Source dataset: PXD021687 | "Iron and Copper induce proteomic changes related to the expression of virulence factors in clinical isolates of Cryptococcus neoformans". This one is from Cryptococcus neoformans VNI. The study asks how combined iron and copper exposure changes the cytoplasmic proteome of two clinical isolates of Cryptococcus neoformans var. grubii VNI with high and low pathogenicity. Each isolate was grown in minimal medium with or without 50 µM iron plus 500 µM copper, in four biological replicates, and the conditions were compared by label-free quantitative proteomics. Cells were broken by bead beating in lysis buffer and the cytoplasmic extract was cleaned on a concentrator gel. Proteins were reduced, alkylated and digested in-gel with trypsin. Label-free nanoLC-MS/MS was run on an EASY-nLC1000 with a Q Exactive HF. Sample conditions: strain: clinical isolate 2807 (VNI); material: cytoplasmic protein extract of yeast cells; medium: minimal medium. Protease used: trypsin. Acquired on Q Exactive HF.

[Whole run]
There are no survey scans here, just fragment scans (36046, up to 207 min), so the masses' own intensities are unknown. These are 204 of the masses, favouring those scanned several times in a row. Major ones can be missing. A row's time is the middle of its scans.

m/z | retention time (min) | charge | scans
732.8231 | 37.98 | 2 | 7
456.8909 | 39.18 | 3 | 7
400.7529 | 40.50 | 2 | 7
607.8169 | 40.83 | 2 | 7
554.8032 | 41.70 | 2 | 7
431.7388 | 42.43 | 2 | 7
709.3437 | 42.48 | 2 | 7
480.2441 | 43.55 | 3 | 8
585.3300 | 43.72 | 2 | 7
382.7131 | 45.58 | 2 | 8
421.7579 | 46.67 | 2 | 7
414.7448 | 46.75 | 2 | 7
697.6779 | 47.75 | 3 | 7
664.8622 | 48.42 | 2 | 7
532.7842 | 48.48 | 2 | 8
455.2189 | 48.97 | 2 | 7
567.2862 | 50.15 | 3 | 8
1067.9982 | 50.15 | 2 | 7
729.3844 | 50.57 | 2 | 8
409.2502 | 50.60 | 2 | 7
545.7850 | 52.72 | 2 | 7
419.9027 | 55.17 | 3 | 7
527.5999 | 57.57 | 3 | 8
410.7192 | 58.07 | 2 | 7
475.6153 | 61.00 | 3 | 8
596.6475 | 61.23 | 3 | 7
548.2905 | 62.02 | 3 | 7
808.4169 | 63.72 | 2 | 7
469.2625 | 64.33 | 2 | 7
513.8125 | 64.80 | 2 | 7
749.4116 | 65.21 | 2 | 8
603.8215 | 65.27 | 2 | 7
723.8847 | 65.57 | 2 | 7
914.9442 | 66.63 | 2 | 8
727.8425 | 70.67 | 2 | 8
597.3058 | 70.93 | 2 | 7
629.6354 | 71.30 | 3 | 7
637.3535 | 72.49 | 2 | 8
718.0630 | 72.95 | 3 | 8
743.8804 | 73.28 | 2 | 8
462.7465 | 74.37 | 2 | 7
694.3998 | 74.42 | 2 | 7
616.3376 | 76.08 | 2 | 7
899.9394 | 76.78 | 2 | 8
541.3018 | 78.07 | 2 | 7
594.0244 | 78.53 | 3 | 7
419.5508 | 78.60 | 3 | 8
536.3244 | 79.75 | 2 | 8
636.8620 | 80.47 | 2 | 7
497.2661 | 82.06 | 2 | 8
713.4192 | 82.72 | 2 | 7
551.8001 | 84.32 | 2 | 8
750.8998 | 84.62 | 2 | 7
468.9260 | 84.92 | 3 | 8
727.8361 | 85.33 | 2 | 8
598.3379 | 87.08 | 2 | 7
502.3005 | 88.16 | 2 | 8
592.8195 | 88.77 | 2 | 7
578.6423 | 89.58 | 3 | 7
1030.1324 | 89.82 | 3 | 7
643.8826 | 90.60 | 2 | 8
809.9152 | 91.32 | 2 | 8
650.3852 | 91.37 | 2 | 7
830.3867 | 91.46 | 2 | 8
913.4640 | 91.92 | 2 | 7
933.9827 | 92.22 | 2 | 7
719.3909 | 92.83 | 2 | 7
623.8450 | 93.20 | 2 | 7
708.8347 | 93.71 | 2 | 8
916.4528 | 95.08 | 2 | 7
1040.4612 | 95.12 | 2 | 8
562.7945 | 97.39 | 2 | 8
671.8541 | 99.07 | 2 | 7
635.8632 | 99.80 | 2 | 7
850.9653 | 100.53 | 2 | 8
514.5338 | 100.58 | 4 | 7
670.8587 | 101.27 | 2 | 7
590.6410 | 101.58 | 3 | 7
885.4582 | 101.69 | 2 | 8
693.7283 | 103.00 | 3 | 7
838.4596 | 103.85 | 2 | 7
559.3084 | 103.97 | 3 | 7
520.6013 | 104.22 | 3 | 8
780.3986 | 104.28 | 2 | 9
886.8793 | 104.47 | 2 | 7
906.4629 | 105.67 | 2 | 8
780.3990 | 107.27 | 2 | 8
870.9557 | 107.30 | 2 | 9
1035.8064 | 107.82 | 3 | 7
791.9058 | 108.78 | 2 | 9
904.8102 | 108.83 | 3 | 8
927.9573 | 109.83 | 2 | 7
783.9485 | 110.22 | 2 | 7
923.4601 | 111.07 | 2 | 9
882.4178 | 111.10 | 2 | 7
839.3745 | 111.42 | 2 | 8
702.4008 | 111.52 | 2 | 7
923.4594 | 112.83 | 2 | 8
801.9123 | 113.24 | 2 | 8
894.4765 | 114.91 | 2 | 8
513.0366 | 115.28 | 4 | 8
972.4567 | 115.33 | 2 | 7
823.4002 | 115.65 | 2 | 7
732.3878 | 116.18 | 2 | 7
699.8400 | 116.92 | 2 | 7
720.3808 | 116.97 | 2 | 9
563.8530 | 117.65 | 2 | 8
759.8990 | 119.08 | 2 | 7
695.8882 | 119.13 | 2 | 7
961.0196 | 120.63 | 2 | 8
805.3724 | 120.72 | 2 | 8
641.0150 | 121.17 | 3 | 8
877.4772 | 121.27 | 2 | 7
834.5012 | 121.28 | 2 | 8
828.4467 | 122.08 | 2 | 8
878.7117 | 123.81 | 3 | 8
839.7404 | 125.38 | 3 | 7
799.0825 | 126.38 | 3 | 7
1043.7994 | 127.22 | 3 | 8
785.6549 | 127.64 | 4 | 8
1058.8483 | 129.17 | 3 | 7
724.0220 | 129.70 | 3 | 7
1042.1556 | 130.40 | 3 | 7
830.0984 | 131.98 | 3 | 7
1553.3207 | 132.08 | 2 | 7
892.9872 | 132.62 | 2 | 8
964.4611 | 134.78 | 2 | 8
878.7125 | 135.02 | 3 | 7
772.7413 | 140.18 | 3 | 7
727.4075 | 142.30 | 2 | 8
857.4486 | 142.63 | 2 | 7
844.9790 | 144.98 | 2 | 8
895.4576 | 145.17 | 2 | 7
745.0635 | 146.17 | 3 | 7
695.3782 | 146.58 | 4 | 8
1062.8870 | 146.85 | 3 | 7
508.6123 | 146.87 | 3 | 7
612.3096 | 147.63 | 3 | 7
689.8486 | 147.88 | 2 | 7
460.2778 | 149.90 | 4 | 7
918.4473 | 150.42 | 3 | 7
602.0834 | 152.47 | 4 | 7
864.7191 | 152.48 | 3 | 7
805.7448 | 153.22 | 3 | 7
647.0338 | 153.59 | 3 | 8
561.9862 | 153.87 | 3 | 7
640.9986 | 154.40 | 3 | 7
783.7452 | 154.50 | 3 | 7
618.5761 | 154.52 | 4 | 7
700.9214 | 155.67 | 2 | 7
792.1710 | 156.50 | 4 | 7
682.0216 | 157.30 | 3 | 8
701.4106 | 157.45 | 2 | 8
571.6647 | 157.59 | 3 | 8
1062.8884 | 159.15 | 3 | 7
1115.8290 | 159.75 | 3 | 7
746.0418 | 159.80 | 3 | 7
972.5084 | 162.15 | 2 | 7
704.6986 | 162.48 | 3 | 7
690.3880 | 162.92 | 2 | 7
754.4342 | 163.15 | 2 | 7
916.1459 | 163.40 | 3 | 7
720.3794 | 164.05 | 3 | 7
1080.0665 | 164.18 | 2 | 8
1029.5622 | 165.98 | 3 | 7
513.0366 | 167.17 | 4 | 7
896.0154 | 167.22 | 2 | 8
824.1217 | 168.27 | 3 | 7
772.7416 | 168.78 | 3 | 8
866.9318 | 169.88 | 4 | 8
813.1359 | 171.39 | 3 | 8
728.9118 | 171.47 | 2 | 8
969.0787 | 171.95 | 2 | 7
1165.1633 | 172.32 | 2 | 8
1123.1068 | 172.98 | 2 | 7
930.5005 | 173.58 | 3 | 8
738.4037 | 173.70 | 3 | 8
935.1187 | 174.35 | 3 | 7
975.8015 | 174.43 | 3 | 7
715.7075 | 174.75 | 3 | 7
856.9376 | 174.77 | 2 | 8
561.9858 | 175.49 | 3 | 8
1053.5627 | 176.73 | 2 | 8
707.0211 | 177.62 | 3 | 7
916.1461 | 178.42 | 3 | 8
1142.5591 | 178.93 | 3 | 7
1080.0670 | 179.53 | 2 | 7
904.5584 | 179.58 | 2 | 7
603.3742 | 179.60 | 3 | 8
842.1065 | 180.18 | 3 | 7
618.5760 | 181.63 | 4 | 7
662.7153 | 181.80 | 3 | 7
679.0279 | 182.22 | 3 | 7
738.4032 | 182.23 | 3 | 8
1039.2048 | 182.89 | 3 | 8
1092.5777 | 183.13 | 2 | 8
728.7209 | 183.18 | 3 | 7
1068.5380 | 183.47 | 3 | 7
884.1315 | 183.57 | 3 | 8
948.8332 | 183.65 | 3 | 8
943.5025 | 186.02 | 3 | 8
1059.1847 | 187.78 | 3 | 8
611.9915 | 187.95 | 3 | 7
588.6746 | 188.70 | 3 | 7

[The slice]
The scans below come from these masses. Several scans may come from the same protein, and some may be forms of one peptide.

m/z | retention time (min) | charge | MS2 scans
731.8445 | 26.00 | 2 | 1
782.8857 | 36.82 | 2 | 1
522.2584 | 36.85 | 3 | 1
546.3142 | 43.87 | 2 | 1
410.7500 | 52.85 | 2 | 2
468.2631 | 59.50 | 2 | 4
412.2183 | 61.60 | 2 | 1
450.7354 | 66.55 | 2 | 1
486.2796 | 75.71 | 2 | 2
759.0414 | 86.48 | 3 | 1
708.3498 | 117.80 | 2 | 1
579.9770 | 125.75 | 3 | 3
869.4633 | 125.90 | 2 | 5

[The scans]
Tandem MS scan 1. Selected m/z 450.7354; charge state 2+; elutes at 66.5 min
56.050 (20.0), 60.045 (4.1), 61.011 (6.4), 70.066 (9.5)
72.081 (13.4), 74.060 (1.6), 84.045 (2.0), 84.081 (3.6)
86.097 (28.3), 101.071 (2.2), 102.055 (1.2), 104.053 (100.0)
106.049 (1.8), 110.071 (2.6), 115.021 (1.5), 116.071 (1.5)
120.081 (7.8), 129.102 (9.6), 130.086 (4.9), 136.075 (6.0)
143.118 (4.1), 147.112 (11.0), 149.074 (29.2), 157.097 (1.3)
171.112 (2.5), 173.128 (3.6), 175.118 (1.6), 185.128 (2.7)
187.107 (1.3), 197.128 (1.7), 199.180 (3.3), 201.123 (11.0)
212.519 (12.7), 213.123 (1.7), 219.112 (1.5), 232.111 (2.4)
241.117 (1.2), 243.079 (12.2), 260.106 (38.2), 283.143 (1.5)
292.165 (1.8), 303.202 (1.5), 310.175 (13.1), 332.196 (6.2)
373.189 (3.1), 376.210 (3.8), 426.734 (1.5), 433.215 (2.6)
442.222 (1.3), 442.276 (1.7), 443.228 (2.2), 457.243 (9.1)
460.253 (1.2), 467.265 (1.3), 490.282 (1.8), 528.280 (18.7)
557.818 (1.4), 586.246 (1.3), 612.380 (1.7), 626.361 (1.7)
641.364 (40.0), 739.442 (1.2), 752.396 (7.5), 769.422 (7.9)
Best hit: MQIAFYK
Assignment confidence: confident
From: 2-isopropylmalate synthase (CNAG_05496, J9VZR6)
Fragment matches:
mz,ion
147.112,y1 +K
310.175,y2 +Y
457.243,y3 +F
528.280,y4 +A
641.364,y5 +I
769.422,y6 +Q
260.106,b2 +MQ
373.189,b3 +I
129.102,y1-H2O
130.086,y1-NH3
292.165,y2-H2O
752.396,y6-NH3
243.079,b2-NH3
232.111,a2
442.222,p-NH3++
185.128,int(IA)
219.112,int(AF)
332.196,int(IAF)
460.253,int(QIAF)
84.045,imm(Q-NH3)
84.081,imm(K-NH3)
86.097,imm(L/I)
101.071,imm(Q)
104.053,imm(M)
120.081,imm(F)
136.075,imm(Y)

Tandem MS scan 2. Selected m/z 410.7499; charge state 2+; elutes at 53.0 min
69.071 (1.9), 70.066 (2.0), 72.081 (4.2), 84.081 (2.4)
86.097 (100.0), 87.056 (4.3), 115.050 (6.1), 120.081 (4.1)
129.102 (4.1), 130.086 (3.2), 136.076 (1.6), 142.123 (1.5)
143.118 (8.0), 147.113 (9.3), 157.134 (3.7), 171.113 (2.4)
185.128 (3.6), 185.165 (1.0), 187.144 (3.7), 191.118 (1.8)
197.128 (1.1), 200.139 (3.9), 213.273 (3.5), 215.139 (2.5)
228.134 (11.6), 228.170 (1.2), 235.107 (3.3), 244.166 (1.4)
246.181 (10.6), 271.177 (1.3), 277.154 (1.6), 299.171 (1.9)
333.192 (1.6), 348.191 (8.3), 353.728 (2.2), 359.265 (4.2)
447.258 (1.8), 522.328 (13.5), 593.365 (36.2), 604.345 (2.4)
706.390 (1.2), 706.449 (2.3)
Best hit: GGIAYIVK
Assignment confidence: fairly confident
From: 2-isopropylmalate synthase (CNAG_05496, J9VZR6)
Fragment matches:
mz,ion
147.113,y1 +K
246.181,y2 +V
359.265,y3 +I
522.328,y4 +Y
593.365,y5 +A
706.449,y6 +I
353.728,y6++
115.050,b2 +GG
228.134,b3 +I
299.171,b4 +A
129.102,y1-H2O
130.086,y1-NH3
228.170,y2-H2O
87.056,a2
200.139,a3
271.177,a4
143.118,int(GI-CO)
157.134,int(IA-CO)
171.113,int(GI)
185.128,int(IA)
235.107,int(AY)
277.154,int(YI)
348.191,int(IAY)
447.258,int(AYIV)
72.081,imm(V)
84.081,imm(K-NH3)
86.097,imm(L/I)
136.076,imm(Y)

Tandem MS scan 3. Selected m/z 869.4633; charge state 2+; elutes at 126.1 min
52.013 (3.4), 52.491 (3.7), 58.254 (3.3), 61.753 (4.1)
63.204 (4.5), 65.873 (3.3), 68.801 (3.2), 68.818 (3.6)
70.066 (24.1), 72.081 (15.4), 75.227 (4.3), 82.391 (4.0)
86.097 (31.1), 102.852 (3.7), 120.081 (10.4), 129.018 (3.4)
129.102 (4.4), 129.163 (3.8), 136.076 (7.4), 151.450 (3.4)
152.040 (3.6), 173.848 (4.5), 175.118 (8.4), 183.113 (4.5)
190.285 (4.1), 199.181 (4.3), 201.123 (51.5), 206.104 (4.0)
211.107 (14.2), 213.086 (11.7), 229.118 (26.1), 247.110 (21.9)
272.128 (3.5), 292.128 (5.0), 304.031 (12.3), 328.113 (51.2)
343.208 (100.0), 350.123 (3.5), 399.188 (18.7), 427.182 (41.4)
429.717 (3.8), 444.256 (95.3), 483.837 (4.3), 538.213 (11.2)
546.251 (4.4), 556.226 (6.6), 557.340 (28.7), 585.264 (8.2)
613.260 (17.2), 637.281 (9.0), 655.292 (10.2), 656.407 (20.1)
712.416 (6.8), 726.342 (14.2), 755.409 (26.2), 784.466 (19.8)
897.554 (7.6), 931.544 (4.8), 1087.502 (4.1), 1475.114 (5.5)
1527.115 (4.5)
Best hit: EVPDDVWIQVLTPAR
Assignment confidence: confident
From: 2-isopropylmalate synthase (CNAG_05496, J9VZR6)
Fragment matches:
mz,ion
175.118,y1 +R
343.208,y3 +PA
444.256,y4 +T
557.340,y5 +L
656.407,y6 +V
784.466,y7 +Q
897.554,y8 +I
755.409,y13++
229.118,b2 +EV
556.226,b5 +PDD
655.292,b6 +V
211.107,b2-H2O
538.213,b5-H2O
637.281,b6-H2O
201.123,a2
213.086,int(PD)
328.113,int(PDD)
427.182,int(VPDD)
613.260,int(PDDVW)
726.342,int(PDDVWI)
70.066,imm(P)
72.081,imm(V)
86.097,imm(L/I)

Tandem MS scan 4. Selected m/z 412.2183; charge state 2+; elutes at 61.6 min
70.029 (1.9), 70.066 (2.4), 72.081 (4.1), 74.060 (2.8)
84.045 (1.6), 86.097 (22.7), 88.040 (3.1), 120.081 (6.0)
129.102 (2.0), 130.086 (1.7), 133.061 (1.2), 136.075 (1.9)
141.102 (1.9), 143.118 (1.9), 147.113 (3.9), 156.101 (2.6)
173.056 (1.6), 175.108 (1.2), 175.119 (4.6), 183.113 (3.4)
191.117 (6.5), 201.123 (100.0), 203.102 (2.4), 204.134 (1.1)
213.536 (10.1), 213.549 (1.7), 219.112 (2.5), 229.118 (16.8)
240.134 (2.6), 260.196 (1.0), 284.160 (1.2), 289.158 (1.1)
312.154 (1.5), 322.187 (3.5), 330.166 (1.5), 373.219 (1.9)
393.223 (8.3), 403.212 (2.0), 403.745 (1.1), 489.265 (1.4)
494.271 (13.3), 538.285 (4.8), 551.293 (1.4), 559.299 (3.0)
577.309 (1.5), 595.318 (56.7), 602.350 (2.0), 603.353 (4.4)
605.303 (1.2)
Best hit: DITTAFR
Assignment confidence: fairly confident
From: 2-isopropylmalate synthase (CNAG_05496, J9VZR6)
Fragment matches:
mz,ion
175.119,y1 +R
322.187,y2 +F
393.223,y3 +A
494.271,y4 +T
595.318,y5 +T
229.118,b2 +DI
330.166,b3 +T
577.309,y5-H2O
289.158,y5-H2O++
312.154,b3-H2O
88.040,a1
201.123,a2
403.212,p-H2O++
175.108,int(TT-CO)
191.117,int(AF-CO)
203.102,int(TT)
219.112,int(AF)
74.060,imm(T)
86.097,imm(L/I)
120.081,imm(F)

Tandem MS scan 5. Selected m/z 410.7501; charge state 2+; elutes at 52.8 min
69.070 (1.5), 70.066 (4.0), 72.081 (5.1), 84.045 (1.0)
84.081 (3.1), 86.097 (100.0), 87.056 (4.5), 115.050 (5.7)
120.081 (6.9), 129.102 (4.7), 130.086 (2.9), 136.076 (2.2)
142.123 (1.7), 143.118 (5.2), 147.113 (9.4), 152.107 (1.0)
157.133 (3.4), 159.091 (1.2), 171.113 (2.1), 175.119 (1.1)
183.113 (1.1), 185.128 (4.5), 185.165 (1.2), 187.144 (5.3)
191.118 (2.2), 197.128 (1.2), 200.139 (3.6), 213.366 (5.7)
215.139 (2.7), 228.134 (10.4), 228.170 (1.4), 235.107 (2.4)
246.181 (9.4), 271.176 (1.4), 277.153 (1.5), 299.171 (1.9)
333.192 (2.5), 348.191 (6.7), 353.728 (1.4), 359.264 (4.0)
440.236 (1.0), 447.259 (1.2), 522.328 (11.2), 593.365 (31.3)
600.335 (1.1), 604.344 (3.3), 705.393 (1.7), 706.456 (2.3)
The same precursor as scan 2 and at about the same time. The peaks in common include that scan's b4, y1, y2, y3, y4, y5, y6 and y6++.
Best hit: GGIAYIVK
Assignment confidence: fairly confident
From: 2-isopropylmalate synthase (CNAG_05496, J9VZR6)
Fragment matches:
mz,ion
147.113,y1 +K
246.181,y2 +V
359.264,y3 +I
522.328,y4 +Y
593.365,y5 +A
706.456,y6 +I
353.728,y6++
115.050,b2 +GG
228.134,b3 +I
299.171,b4 +A
129.102,y1-H2O
130.086,y1-NH3
228.170,y2-H2O
87.056,a2
200.139,a3
271.176,a4
143.118,int(GI-CO)
157.133,int(IA-CO)
171.113,int(GI)
185.128,int(IA)
235.107,int(AY)
277.153,int(YI)
348.191,int(IAY)
447.259,int(AYIV)
72.081,imm(V)
84.081,imm(K-NH3)
86.097,imm(L/I)
136.076,imm(Y)

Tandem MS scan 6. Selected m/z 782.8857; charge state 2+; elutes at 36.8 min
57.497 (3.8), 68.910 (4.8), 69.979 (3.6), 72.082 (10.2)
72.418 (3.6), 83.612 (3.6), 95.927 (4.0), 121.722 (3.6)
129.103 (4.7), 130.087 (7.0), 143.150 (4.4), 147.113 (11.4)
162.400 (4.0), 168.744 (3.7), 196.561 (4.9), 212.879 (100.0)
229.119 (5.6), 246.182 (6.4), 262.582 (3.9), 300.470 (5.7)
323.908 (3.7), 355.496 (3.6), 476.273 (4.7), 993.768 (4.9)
Best hit: EVVFNNDRDETVK
Assignment confidence: fairly confident
From: 2-isopropylmalate synthase (CNAG_05496, J9VZR6)
Fragment matches:
mz,ion
147.113,y1 +K
246.182,y2 +V
476.273,y4 +ET
229.119,b2 +EV
129.103,y1-H2O
130.087,y1-NH3
72.082,imm(V)

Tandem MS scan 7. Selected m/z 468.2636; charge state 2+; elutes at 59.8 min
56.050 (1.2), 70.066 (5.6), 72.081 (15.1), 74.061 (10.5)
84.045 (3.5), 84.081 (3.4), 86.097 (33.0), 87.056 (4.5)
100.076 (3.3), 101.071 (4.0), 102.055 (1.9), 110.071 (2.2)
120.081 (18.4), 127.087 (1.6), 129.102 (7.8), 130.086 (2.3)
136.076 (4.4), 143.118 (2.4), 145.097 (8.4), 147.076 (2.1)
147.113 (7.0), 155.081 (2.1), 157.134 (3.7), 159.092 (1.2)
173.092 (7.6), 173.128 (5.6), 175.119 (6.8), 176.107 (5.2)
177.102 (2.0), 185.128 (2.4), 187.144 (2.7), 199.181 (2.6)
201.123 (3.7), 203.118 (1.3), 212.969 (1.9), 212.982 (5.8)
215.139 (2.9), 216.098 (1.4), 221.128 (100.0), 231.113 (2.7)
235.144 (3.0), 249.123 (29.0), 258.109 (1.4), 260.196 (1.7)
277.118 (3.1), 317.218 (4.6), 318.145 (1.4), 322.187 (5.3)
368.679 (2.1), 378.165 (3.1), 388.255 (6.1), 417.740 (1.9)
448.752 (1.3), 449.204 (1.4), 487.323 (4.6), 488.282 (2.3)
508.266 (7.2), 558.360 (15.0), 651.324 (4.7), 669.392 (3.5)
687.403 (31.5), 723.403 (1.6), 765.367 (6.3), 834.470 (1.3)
Best hit: TFEAVAGLK
Assignment confidence: confident
From: 2-isopropylmalate synthase (CNAG_05496, J9VZR6)
Fragment matches:
mz,ion
147.113,y1 +K
260.196,y2 +L
317.218,y3 +G
388.255,y4 +A
487.323,y5 +V
558.360,y6 +A
687.403,y7 +E
834.470,y8 +F
417.740,y8++
249.123,b2 +TF
378.165,b3 +E
449.204,b4 +A
129.102,y1-H2O
130.086,y1-NH3
669.392,y7-H2O
231.113,b2-H2O
74.061,a1
221.128,a2
277.118,int(FE)
72.081,imm(V)
84.045,imm(E-H2O)
84.081,imm(K-NH3)
86.097,imm(L/I)
102.055,imm(E)
120.081,imm(F)

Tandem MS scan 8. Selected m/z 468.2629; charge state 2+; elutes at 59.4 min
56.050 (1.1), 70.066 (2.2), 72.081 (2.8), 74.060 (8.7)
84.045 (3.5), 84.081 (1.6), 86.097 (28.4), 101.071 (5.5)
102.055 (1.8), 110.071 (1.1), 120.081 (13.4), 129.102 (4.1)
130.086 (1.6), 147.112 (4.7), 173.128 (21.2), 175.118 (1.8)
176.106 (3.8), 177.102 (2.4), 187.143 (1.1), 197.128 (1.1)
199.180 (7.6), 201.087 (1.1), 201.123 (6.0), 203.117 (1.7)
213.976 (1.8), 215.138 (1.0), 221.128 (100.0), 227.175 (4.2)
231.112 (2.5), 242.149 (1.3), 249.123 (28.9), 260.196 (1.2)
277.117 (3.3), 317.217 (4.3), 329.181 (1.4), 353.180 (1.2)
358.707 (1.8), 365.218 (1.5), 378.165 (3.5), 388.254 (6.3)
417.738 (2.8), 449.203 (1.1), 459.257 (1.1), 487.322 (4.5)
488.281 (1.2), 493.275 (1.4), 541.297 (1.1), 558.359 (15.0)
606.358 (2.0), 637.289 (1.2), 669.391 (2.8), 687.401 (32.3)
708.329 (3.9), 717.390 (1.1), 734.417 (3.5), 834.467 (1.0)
Same precursor as scan 7 and at about the same time. Recurring here: scan 7's y2, y3, y4, y5, y6, y7, y8 and y8++.
Best hit: TFEAVAGLK
Assignment confidence: confident
From: 2-isopropylmalate synthase (CNAG_05496, J9VZR6)
Fragment matches:
mz,ion
147.112,y1 +K
260.196,y2 +L
317.217,y3 +G
388.254,y4 +A
487.322,y5 +V
558.359,y6 +A
687.401,y7 +E
834.467,y8 +F
417.738,y8++
249.123,b2 +TF
378.165,b3 +E
449.203,b4 +A
129.102,y1-H2O
130.086,y1-NH3
669.391,y7-H2O
231.112,b2-H2O
74.060,a1
221.128,a2
459.257,p-H2O++
201.087,int(EA)
242.149,int(AVA)
277.117,int(FE)
72.081,imm(V)
84.045,imm(E-H2O)
84.081,imm(K-NH3)
86.097,imm(L/I)
102.055,imm(E)
120.081,imm(F)

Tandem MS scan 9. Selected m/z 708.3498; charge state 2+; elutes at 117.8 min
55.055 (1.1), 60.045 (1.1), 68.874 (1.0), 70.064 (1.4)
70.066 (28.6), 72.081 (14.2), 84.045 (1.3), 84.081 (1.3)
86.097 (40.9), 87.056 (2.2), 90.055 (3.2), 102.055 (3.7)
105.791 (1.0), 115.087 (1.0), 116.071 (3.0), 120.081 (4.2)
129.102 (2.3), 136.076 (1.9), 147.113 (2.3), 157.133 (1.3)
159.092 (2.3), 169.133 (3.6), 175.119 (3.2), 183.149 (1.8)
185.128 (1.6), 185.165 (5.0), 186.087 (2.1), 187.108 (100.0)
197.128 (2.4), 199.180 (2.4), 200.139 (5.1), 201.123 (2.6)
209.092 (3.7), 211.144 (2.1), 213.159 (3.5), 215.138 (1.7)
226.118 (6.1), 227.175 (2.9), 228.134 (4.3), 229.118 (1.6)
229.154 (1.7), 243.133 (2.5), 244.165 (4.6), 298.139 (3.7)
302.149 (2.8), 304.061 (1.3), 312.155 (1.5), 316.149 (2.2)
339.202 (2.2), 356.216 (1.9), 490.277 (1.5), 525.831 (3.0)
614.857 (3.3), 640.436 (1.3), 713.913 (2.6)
Best hit: unknown

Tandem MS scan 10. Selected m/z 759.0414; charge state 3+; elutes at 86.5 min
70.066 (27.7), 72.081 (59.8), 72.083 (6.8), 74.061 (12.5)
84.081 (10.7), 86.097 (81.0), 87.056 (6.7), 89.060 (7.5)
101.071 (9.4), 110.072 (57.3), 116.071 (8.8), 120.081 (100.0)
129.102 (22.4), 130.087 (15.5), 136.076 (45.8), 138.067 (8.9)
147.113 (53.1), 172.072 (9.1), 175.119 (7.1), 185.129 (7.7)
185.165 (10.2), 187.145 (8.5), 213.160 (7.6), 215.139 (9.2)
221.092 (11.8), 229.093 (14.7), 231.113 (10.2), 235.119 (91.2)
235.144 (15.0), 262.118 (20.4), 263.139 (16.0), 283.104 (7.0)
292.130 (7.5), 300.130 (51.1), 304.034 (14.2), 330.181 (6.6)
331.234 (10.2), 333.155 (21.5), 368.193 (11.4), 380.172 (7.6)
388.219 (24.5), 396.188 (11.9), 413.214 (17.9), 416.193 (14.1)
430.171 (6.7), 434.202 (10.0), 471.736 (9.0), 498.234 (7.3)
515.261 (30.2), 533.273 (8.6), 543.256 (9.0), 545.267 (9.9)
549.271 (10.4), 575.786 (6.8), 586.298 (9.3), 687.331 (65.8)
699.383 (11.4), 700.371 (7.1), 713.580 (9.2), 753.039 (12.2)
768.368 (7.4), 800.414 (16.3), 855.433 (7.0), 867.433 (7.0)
Best hit: HPYAGELVFTAFSGSHQDAIK
Assignment confidence: fairly confident
From: 2-isopropylmalate synthase (CNAG_05496, J9VZR6)
Fragment matches:
mz,ion
147.113,y1 +K
74.061,y1++
331.234,y3 +AI
855.433,y8
471.736,y9++ +S
545.267,y10++ +F
235.119,b2 +HP
768.368,b7
867.433,b8 +V
129.102,y1-H2O
130.087,y1-NH3
380.172,b3-H2O
549.271,b10-H2O++
753.039,p-H2O+++
185.129,int(AI)
185.165,int(LV-CO)
213.160,int(LV)
292.130,int(YAG)
70.066,imm(P)
72.081,imm(V)
84.081,imm(K-NH3)
86.097,imm(L/I)
101.071,imm(Q)
110.072,imm(H)
120.081,imm(F)
136.076,imm(Y)

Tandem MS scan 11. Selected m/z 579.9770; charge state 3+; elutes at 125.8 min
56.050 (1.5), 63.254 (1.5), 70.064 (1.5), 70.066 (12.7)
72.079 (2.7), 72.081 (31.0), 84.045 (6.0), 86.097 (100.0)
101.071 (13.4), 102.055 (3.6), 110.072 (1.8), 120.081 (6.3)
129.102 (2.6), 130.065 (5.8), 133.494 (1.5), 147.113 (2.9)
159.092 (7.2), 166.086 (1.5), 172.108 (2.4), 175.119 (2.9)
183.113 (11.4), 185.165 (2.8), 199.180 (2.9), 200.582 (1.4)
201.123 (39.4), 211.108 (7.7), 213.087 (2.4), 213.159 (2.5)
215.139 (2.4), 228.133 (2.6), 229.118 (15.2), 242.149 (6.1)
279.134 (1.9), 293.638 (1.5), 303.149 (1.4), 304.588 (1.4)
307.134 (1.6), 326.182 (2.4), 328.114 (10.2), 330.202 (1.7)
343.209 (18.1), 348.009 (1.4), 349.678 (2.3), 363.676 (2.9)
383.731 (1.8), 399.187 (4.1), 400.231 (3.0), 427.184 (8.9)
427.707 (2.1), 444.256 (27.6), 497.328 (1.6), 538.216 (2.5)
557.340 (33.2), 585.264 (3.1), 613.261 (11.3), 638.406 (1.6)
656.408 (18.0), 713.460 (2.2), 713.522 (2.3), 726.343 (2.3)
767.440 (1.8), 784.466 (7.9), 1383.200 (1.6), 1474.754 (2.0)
Same neutral mass as scan 3, at another charge and at about the same time. Shared peaks include scan 3's b2, y1, y3, y4, y5, y6 and y7.
Best hit: EVPDDVWIQVLTPAR
Assignment confidence: confident
From: 2-isopropylmalate synthase (CNAG_05496, J9VZR6)
Fragment matches:
mz,ion
175.119,y1 +R
343.209,y3 +PA
172.108,y3++
444.256,y4 +T
557.340,y5 +L
656.408,y6 +V
784.466,y7 +Q
229.118,b2 +EV
326.182,y3-NH3
767.440,y7-NH3
383.731,y7-H2O++
211.108,b2-H2O
538.216,b5-H2O
1474.754,b13-H2O
102.055,a1
201.123,a2
185.165,int(VL-CO)
213.087,int(PD)
213.159,int(VL)
215.139,int(LT)
228.133,int(QV)
242.149,int(IQ)
328.114,int(PDD)
427.184,int(VPDD)
613.261,int(PDDVW)
726.343,int(PDDVWI)
70.066,imm(P)
72.081,imm(V)
84.045,imm(E-H2O)
86.097,imm(L/I)
101.071,imm(Q)
159.092,imm(W)

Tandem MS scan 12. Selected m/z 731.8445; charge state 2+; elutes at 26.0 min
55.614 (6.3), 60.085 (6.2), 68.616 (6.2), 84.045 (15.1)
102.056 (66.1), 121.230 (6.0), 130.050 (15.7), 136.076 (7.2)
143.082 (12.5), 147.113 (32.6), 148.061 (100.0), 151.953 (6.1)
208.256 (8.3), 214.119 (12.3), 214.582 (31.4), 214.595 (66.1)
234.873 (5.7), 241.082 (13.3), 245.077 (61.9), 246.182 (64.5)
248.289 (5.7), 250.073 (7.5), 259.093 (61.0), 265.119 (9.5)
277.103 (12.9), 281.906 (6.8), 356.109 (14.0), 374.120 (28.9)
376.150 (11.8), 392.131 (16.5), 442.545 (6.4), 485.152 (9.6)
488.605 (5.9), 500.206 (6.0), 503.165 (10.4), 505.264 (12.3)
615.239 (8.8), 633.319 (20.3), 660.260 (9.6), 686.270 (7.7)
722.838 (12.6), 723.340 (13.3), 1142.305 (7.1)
Best hit: EYTEHAVGAGSDVK
Assignment confidence: fairly confident
From: 2-isopropylmalate synthase (CNAG_05496, J9VZR6)
Fragment matches:
mz,ion
147.113,y1 +K
246.182,y2 +V
505.264,y5 +GSD
633.319,y7 +GA
660.260,b5
376.150,b3-H2O
102.056,a1
265.119,a2
722.838,p-H2O++
723.340,p-NH3++
84.045,imm(E-H2O)
136.076,imm(Y)

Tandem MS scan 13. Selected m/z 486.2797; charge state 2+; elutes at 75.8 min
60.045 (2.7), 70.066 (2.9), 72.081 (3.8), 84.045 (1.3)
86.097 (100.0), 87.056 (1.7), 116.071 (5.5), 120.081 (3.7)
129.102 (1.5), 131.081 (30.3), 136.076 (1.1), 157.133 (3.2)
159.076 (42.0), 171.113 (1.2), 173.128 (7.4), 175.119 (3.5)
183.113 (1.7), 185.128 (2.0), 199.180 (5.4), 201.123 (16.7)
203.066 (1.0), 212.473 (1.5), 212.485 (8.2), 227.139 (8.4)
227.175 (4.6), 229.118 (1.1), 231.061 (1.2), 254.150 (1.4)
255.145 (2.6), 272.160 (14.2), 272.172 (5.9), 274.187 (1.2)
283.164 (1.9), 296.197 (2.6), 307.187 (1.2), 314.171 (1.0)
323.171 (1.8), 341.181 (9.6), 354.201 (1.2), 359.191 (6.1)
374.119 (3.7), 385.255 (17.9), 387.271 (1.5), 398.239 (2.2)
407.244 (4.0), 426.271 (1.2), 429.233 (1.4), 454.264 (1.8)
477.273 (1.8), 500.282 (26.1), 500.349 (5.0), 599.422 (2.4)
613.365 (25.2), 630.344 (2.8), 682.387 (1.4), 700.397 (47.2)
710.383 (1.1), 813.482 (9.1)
Best hit: SALSLDLPR
Assignment confidence: confident
From: 2-isopropylmalate synthase (CNAG_05496, J9VZR6)
Fragment matches:
mz,ion
175.119,y1 +R
272.172,y2 +P
385.255,y3 +L
500.282,y4 +D
613.365,y5 +L
307.187,y5++
813.482,y7 +LS
407.244,y7++
159.076,b2 +SA
272.160,b3 +L
359.191,b4 +S
255.145,y2-NH3
398.239,y7-H2O++
254.150,b3-H2O
341.181,b4-H2O
454.264,b5-H2O
60.045,a1
131.081,a2
477.273,p-H2O++
157.133,int(AL-CO)
173.128,int(LS-CO)
183.113,int(LS-H2O)
185.128,int(AL)
201.123,int(LS)
229.118,int(LD)
429.233,int(LSLD)
70.066,imm(P)
86.097,imm(L/I)

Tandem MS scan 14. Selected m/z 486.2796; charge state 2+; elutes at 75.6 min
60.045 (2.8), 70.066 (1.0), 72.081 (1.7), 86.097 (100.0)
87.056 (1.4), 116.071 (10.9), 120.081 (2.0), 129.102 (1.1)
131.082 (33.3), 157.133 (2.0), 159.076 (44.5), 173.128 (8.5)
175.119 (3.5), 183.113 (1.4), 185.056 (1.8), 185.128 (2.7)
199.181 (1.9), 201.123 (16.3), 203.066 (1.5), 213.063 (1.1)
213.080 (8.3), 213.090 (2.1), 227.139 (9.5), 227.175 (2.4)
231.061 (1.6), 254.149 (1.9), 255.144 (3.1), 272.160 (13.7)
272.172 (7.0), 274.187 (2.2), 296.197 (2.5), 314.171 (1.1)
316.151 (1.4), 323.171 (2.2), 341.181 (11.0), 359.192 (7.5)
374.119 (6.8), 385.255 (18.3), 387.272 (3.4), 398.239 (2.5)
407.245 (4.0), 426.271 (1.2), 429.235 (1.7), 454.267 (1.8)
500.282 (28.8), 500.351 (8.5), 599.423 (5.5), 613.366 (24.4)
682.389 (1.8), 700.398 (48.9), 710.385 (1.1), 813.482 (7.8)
The same precursor as scan 13 and at about the same time. Recurring here: scan 13's b4, y1, y2, y3, y4, y5, y7 and y7++.
Best hit: SALSLDLPR
Assignment confidence: confident
From: 2-isopropylmalate synthase (CNAG_05496, J9VZR6)
Fragment matches:
mz,ion
175.119,y1 +R
272.172,y2 +P
385.255,y3 +L
500.282,y4 +D
613.366,y5 +L
813.482,y7 +LS
407.245,y7++
159.076,b2 +SA
272.160,b3 +L
359.192,b4 +S
255.144,y2-NH3
398.239,y7-H2O++
254.149,b3-H2O
341.181,b4-H2O
454.267,b5-H2O
60.045,a1
131.082,a2
157.133,int(AL-CO)
173.128,int(LS-CO)
183.113,int(LS-H2O)
185.128,int(AL)
201.123,int(LS)
316.151,int(SLD)
429.235,int(LSLD)
70.066,imm(P)
86.097,imm(L/I)

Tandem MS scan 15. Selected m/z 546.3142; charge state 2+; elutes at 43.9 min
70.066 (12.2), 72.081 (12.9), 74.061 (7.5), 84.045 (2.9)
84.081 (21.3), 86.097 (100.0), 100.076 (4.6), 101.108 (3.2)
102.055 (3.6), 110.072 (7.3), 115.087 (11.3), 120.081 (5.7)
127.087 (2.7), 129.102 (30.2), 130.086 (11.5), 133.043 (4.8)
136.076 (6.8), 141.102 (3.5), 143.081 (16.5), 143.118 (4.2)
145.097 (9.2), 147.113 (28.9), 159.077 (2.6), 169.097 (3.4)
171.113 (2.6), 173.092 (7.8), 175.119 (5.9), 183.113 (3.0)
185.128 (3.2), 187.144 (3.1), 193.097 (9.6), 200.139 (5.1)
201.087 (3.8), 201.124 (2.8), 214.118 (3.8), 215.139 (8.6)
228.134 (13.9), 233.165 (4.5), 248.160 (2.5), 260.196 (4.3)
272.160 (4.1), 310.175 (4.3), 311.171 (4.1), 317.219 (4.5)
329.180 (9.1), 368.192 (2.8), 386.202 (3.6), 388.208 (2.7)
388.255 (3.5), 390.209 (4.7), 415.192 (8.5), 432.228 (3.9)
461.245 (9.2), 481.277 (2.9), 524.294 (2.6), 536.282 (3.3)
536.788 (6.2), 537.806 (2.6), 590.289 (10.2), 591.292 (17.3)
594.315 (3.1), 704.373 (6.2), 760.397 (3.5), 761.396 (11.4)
Relative to scan 7, the neutral mass is about 156.10 Da heavier. The peaks in common include scan 7's y1, y2, y3 and y4.
Best hit: RTFEAVAGLK
Assignment confidence: fairly confident
From: 2-isopropylmalate synthase (CNAG_05496, J9VZR6)
Fragment matches:
mz,ion
147.113,y1 +K
260.196,y2 +L
317.219,y3 +G
388.255,y4 +A
704.373,b6
388.208,b7++ +A
129.102,y1-H2O
130.086,y1-NH3
537.806,p-NH3++
72.081,imm(V)
74.061,imm(T)
84.045,imm(E-H2O)
84.081,imm(K-NH3)
86.097,imm(L/I)
101.108,imm(K)
102.055,imm(E)
120.081,imm(F)
Looks chimeric with: GGLTGLEATNR (2+), giving y1 175.119, b3 228.134, b4 329.180, b5 386.202, y3 390.209, y4 461.245, y5 590.289, y7 760.397

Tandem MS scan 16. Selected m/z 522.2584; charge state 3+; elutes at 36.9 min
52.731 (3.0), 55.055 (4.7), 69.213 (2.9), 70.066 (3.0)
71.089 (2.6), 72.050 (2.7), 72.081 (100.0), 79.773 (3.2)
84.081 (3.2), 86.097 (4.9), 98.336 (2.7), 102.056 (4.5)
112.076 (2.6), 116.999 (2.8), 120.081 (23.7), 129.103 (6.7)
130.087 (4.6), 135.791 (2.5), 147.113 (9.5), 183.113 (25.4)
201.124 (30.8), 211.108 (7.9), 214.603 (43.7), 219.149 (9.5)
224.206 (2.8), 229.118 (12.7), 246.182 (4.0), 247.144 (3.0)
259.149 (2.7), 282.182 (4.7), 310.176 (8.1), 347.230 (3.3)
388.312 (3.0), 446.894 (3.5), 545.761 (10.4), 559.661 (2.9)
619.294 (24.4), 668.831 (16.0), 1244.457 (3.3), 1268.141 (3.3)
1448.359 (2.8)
Same neutral mass as scan 6, at another charge and at about the same time. Recurring here: that scan's b2, y1 and y2.
Best hit: EVVFNNDRDETVK
Assignment confidence: confident
From: 2-isopropylmalate synthase (CNAG_05496, J9VZR6)
Fragment matches:
mz,ion
147.113,y1 +K
246.182,y2 +V
347.230,y3 +T
545.761,y9++
619.294,y10++ +F
668.831,y11++ +V
229.118,b2 +EV
129.103,y1-H2O
130.087,y1-NH3
211.108,b2-H2O
310.176,b3-H2O
102.056,a1
201.124,a2
219.149,int(VF-CO)
247.144,int(VF)
72.081,imm(V)
84.081,imm(K-NH3)
120.081,imm(F)

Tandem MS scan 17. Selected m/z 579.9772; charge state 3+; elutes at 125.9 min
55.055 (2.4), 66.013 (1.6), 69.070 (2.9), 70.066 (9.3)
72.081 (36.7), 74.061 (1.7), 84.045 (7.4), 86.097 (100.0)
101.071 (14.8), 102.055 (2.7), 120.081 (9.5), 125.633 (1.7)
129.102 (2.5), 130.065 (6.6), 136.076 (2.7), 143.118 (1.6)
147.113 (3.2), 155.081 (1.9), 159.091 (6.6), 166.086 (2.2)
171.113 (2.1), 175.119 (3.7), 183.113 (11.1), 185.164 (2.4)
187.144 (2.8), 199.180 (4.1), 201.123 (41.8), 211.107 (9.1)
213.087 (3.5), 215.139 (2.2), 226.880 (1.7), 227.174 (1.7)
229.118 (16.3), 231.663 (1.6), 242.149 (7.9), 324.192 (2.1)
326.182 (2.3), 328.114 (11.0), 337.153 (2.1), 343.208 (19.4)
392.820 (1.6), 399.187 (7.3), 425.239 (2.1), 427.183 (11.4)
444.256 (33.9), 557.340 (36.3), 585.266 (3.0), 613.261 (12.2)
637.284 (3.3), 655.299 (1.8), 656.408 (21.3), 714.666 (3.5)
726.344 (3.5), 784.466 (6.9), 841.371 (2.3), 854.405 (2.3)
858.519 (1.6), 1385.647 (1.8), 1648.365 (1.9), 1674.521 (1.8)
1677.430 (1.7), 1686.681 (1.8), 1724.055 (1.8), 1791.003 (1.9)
The same precursor as scan 11 and at about the same time. The peaks in common include that scan's b2, y1, y3, y4, y5, y6 and y7.
Best hit: EVPDDVWIQVLTPAR
Assignment confidence: confident
From: 2-isopropylmalate synthase (CNAG_05496, J9VZR6)
Fragment matches:
mz,ion
175.119,y1 +R
343.208,y3 +PA
444.256,y4 +T
557.340,y5 +L
656.408,y6 +V
784.466,y7 +Q
229.118,b2 +EV
655.299,b6
841.371,b7 +W
326.182,y3-NH3
211.107,b2-H2O
637.284,b6-H2O
102.055,a1
201.123,a2
187.144,int(LT-CO)
213.087,int(PD)
215.139,int(LT)
242.149,int(IQ)
328.114,int(PDD)
427.183,int(VPDD)
613.261,int(PDDVW)
726.344,int(PDDVWI)
70.066,imm(P)
72.081,imm(V)
74.061,imm(T)
84.045,imm(E-H2O)
86.097,imm(L/I)
101.071,imm(Q)
159.091,imm(W)

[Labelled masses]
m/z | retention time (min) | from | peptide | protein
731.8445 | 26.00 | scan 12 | EYTEHAVGAGSDVK | 2-isopropylmalate synthase (J9VZR6)
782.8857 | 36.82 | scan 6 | EVVFNNDRDETVK | 2-isopropylmalate synthase (J9VZR6)
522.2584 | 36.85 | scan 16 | EVVFNNDRDETVK | 2-isopropylmalate synthase (J9VZR6)
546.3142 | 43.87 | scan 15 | RTFEAVAGLK | 2-isopropylmalate synthase (J9VZR6)
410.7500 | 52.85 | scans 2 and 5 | GGIAYIVK | 2-isopropylmalate synthase (J9VZR6)
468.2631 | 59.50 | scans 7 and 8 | TFEAVAGLK | 2-isopropylmalate synthase (J9VZR6)
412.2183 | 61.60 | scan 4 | DITTAFR | 2-isopropylmalate synthase (J9VZR6)
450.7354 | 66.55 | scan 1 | MQIAFYK | 2-isopropylmalate synthase (J9VZR6)
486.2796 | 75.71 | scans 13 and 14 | SALSLDLPR | 2-isopropylmalate synthase (J9VZR6)
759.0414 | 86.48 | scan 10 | HPYAGELVFTAFSGSHQDAIK | 2-isopropylmalate synthase (J9VZR6)
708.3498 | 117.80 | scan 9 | unlabelled | -
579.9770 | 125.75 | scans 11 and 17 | EVPDDVWIQVLTPAR | 2-isopropylmalate synthase (J9VZR6)
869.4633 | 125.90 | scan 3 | EVPDDVWIQVLTPAR | 2-isopropylmalate synthase (J9VZR6)

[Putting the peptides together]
- Scans 1, 2, 3, 4, 5, 6, 7, 8, 10, 11, 12, 13, 14, 15, 16 and 17: 10 peptides of 2-isopropylmalate synthase (CNAG_05496, J9VZR6). These scans cover residues 94-108, 114-123, 139-151, 337-357, 403-419, 421-427, 444-450 and 568-581 of its 639 residues.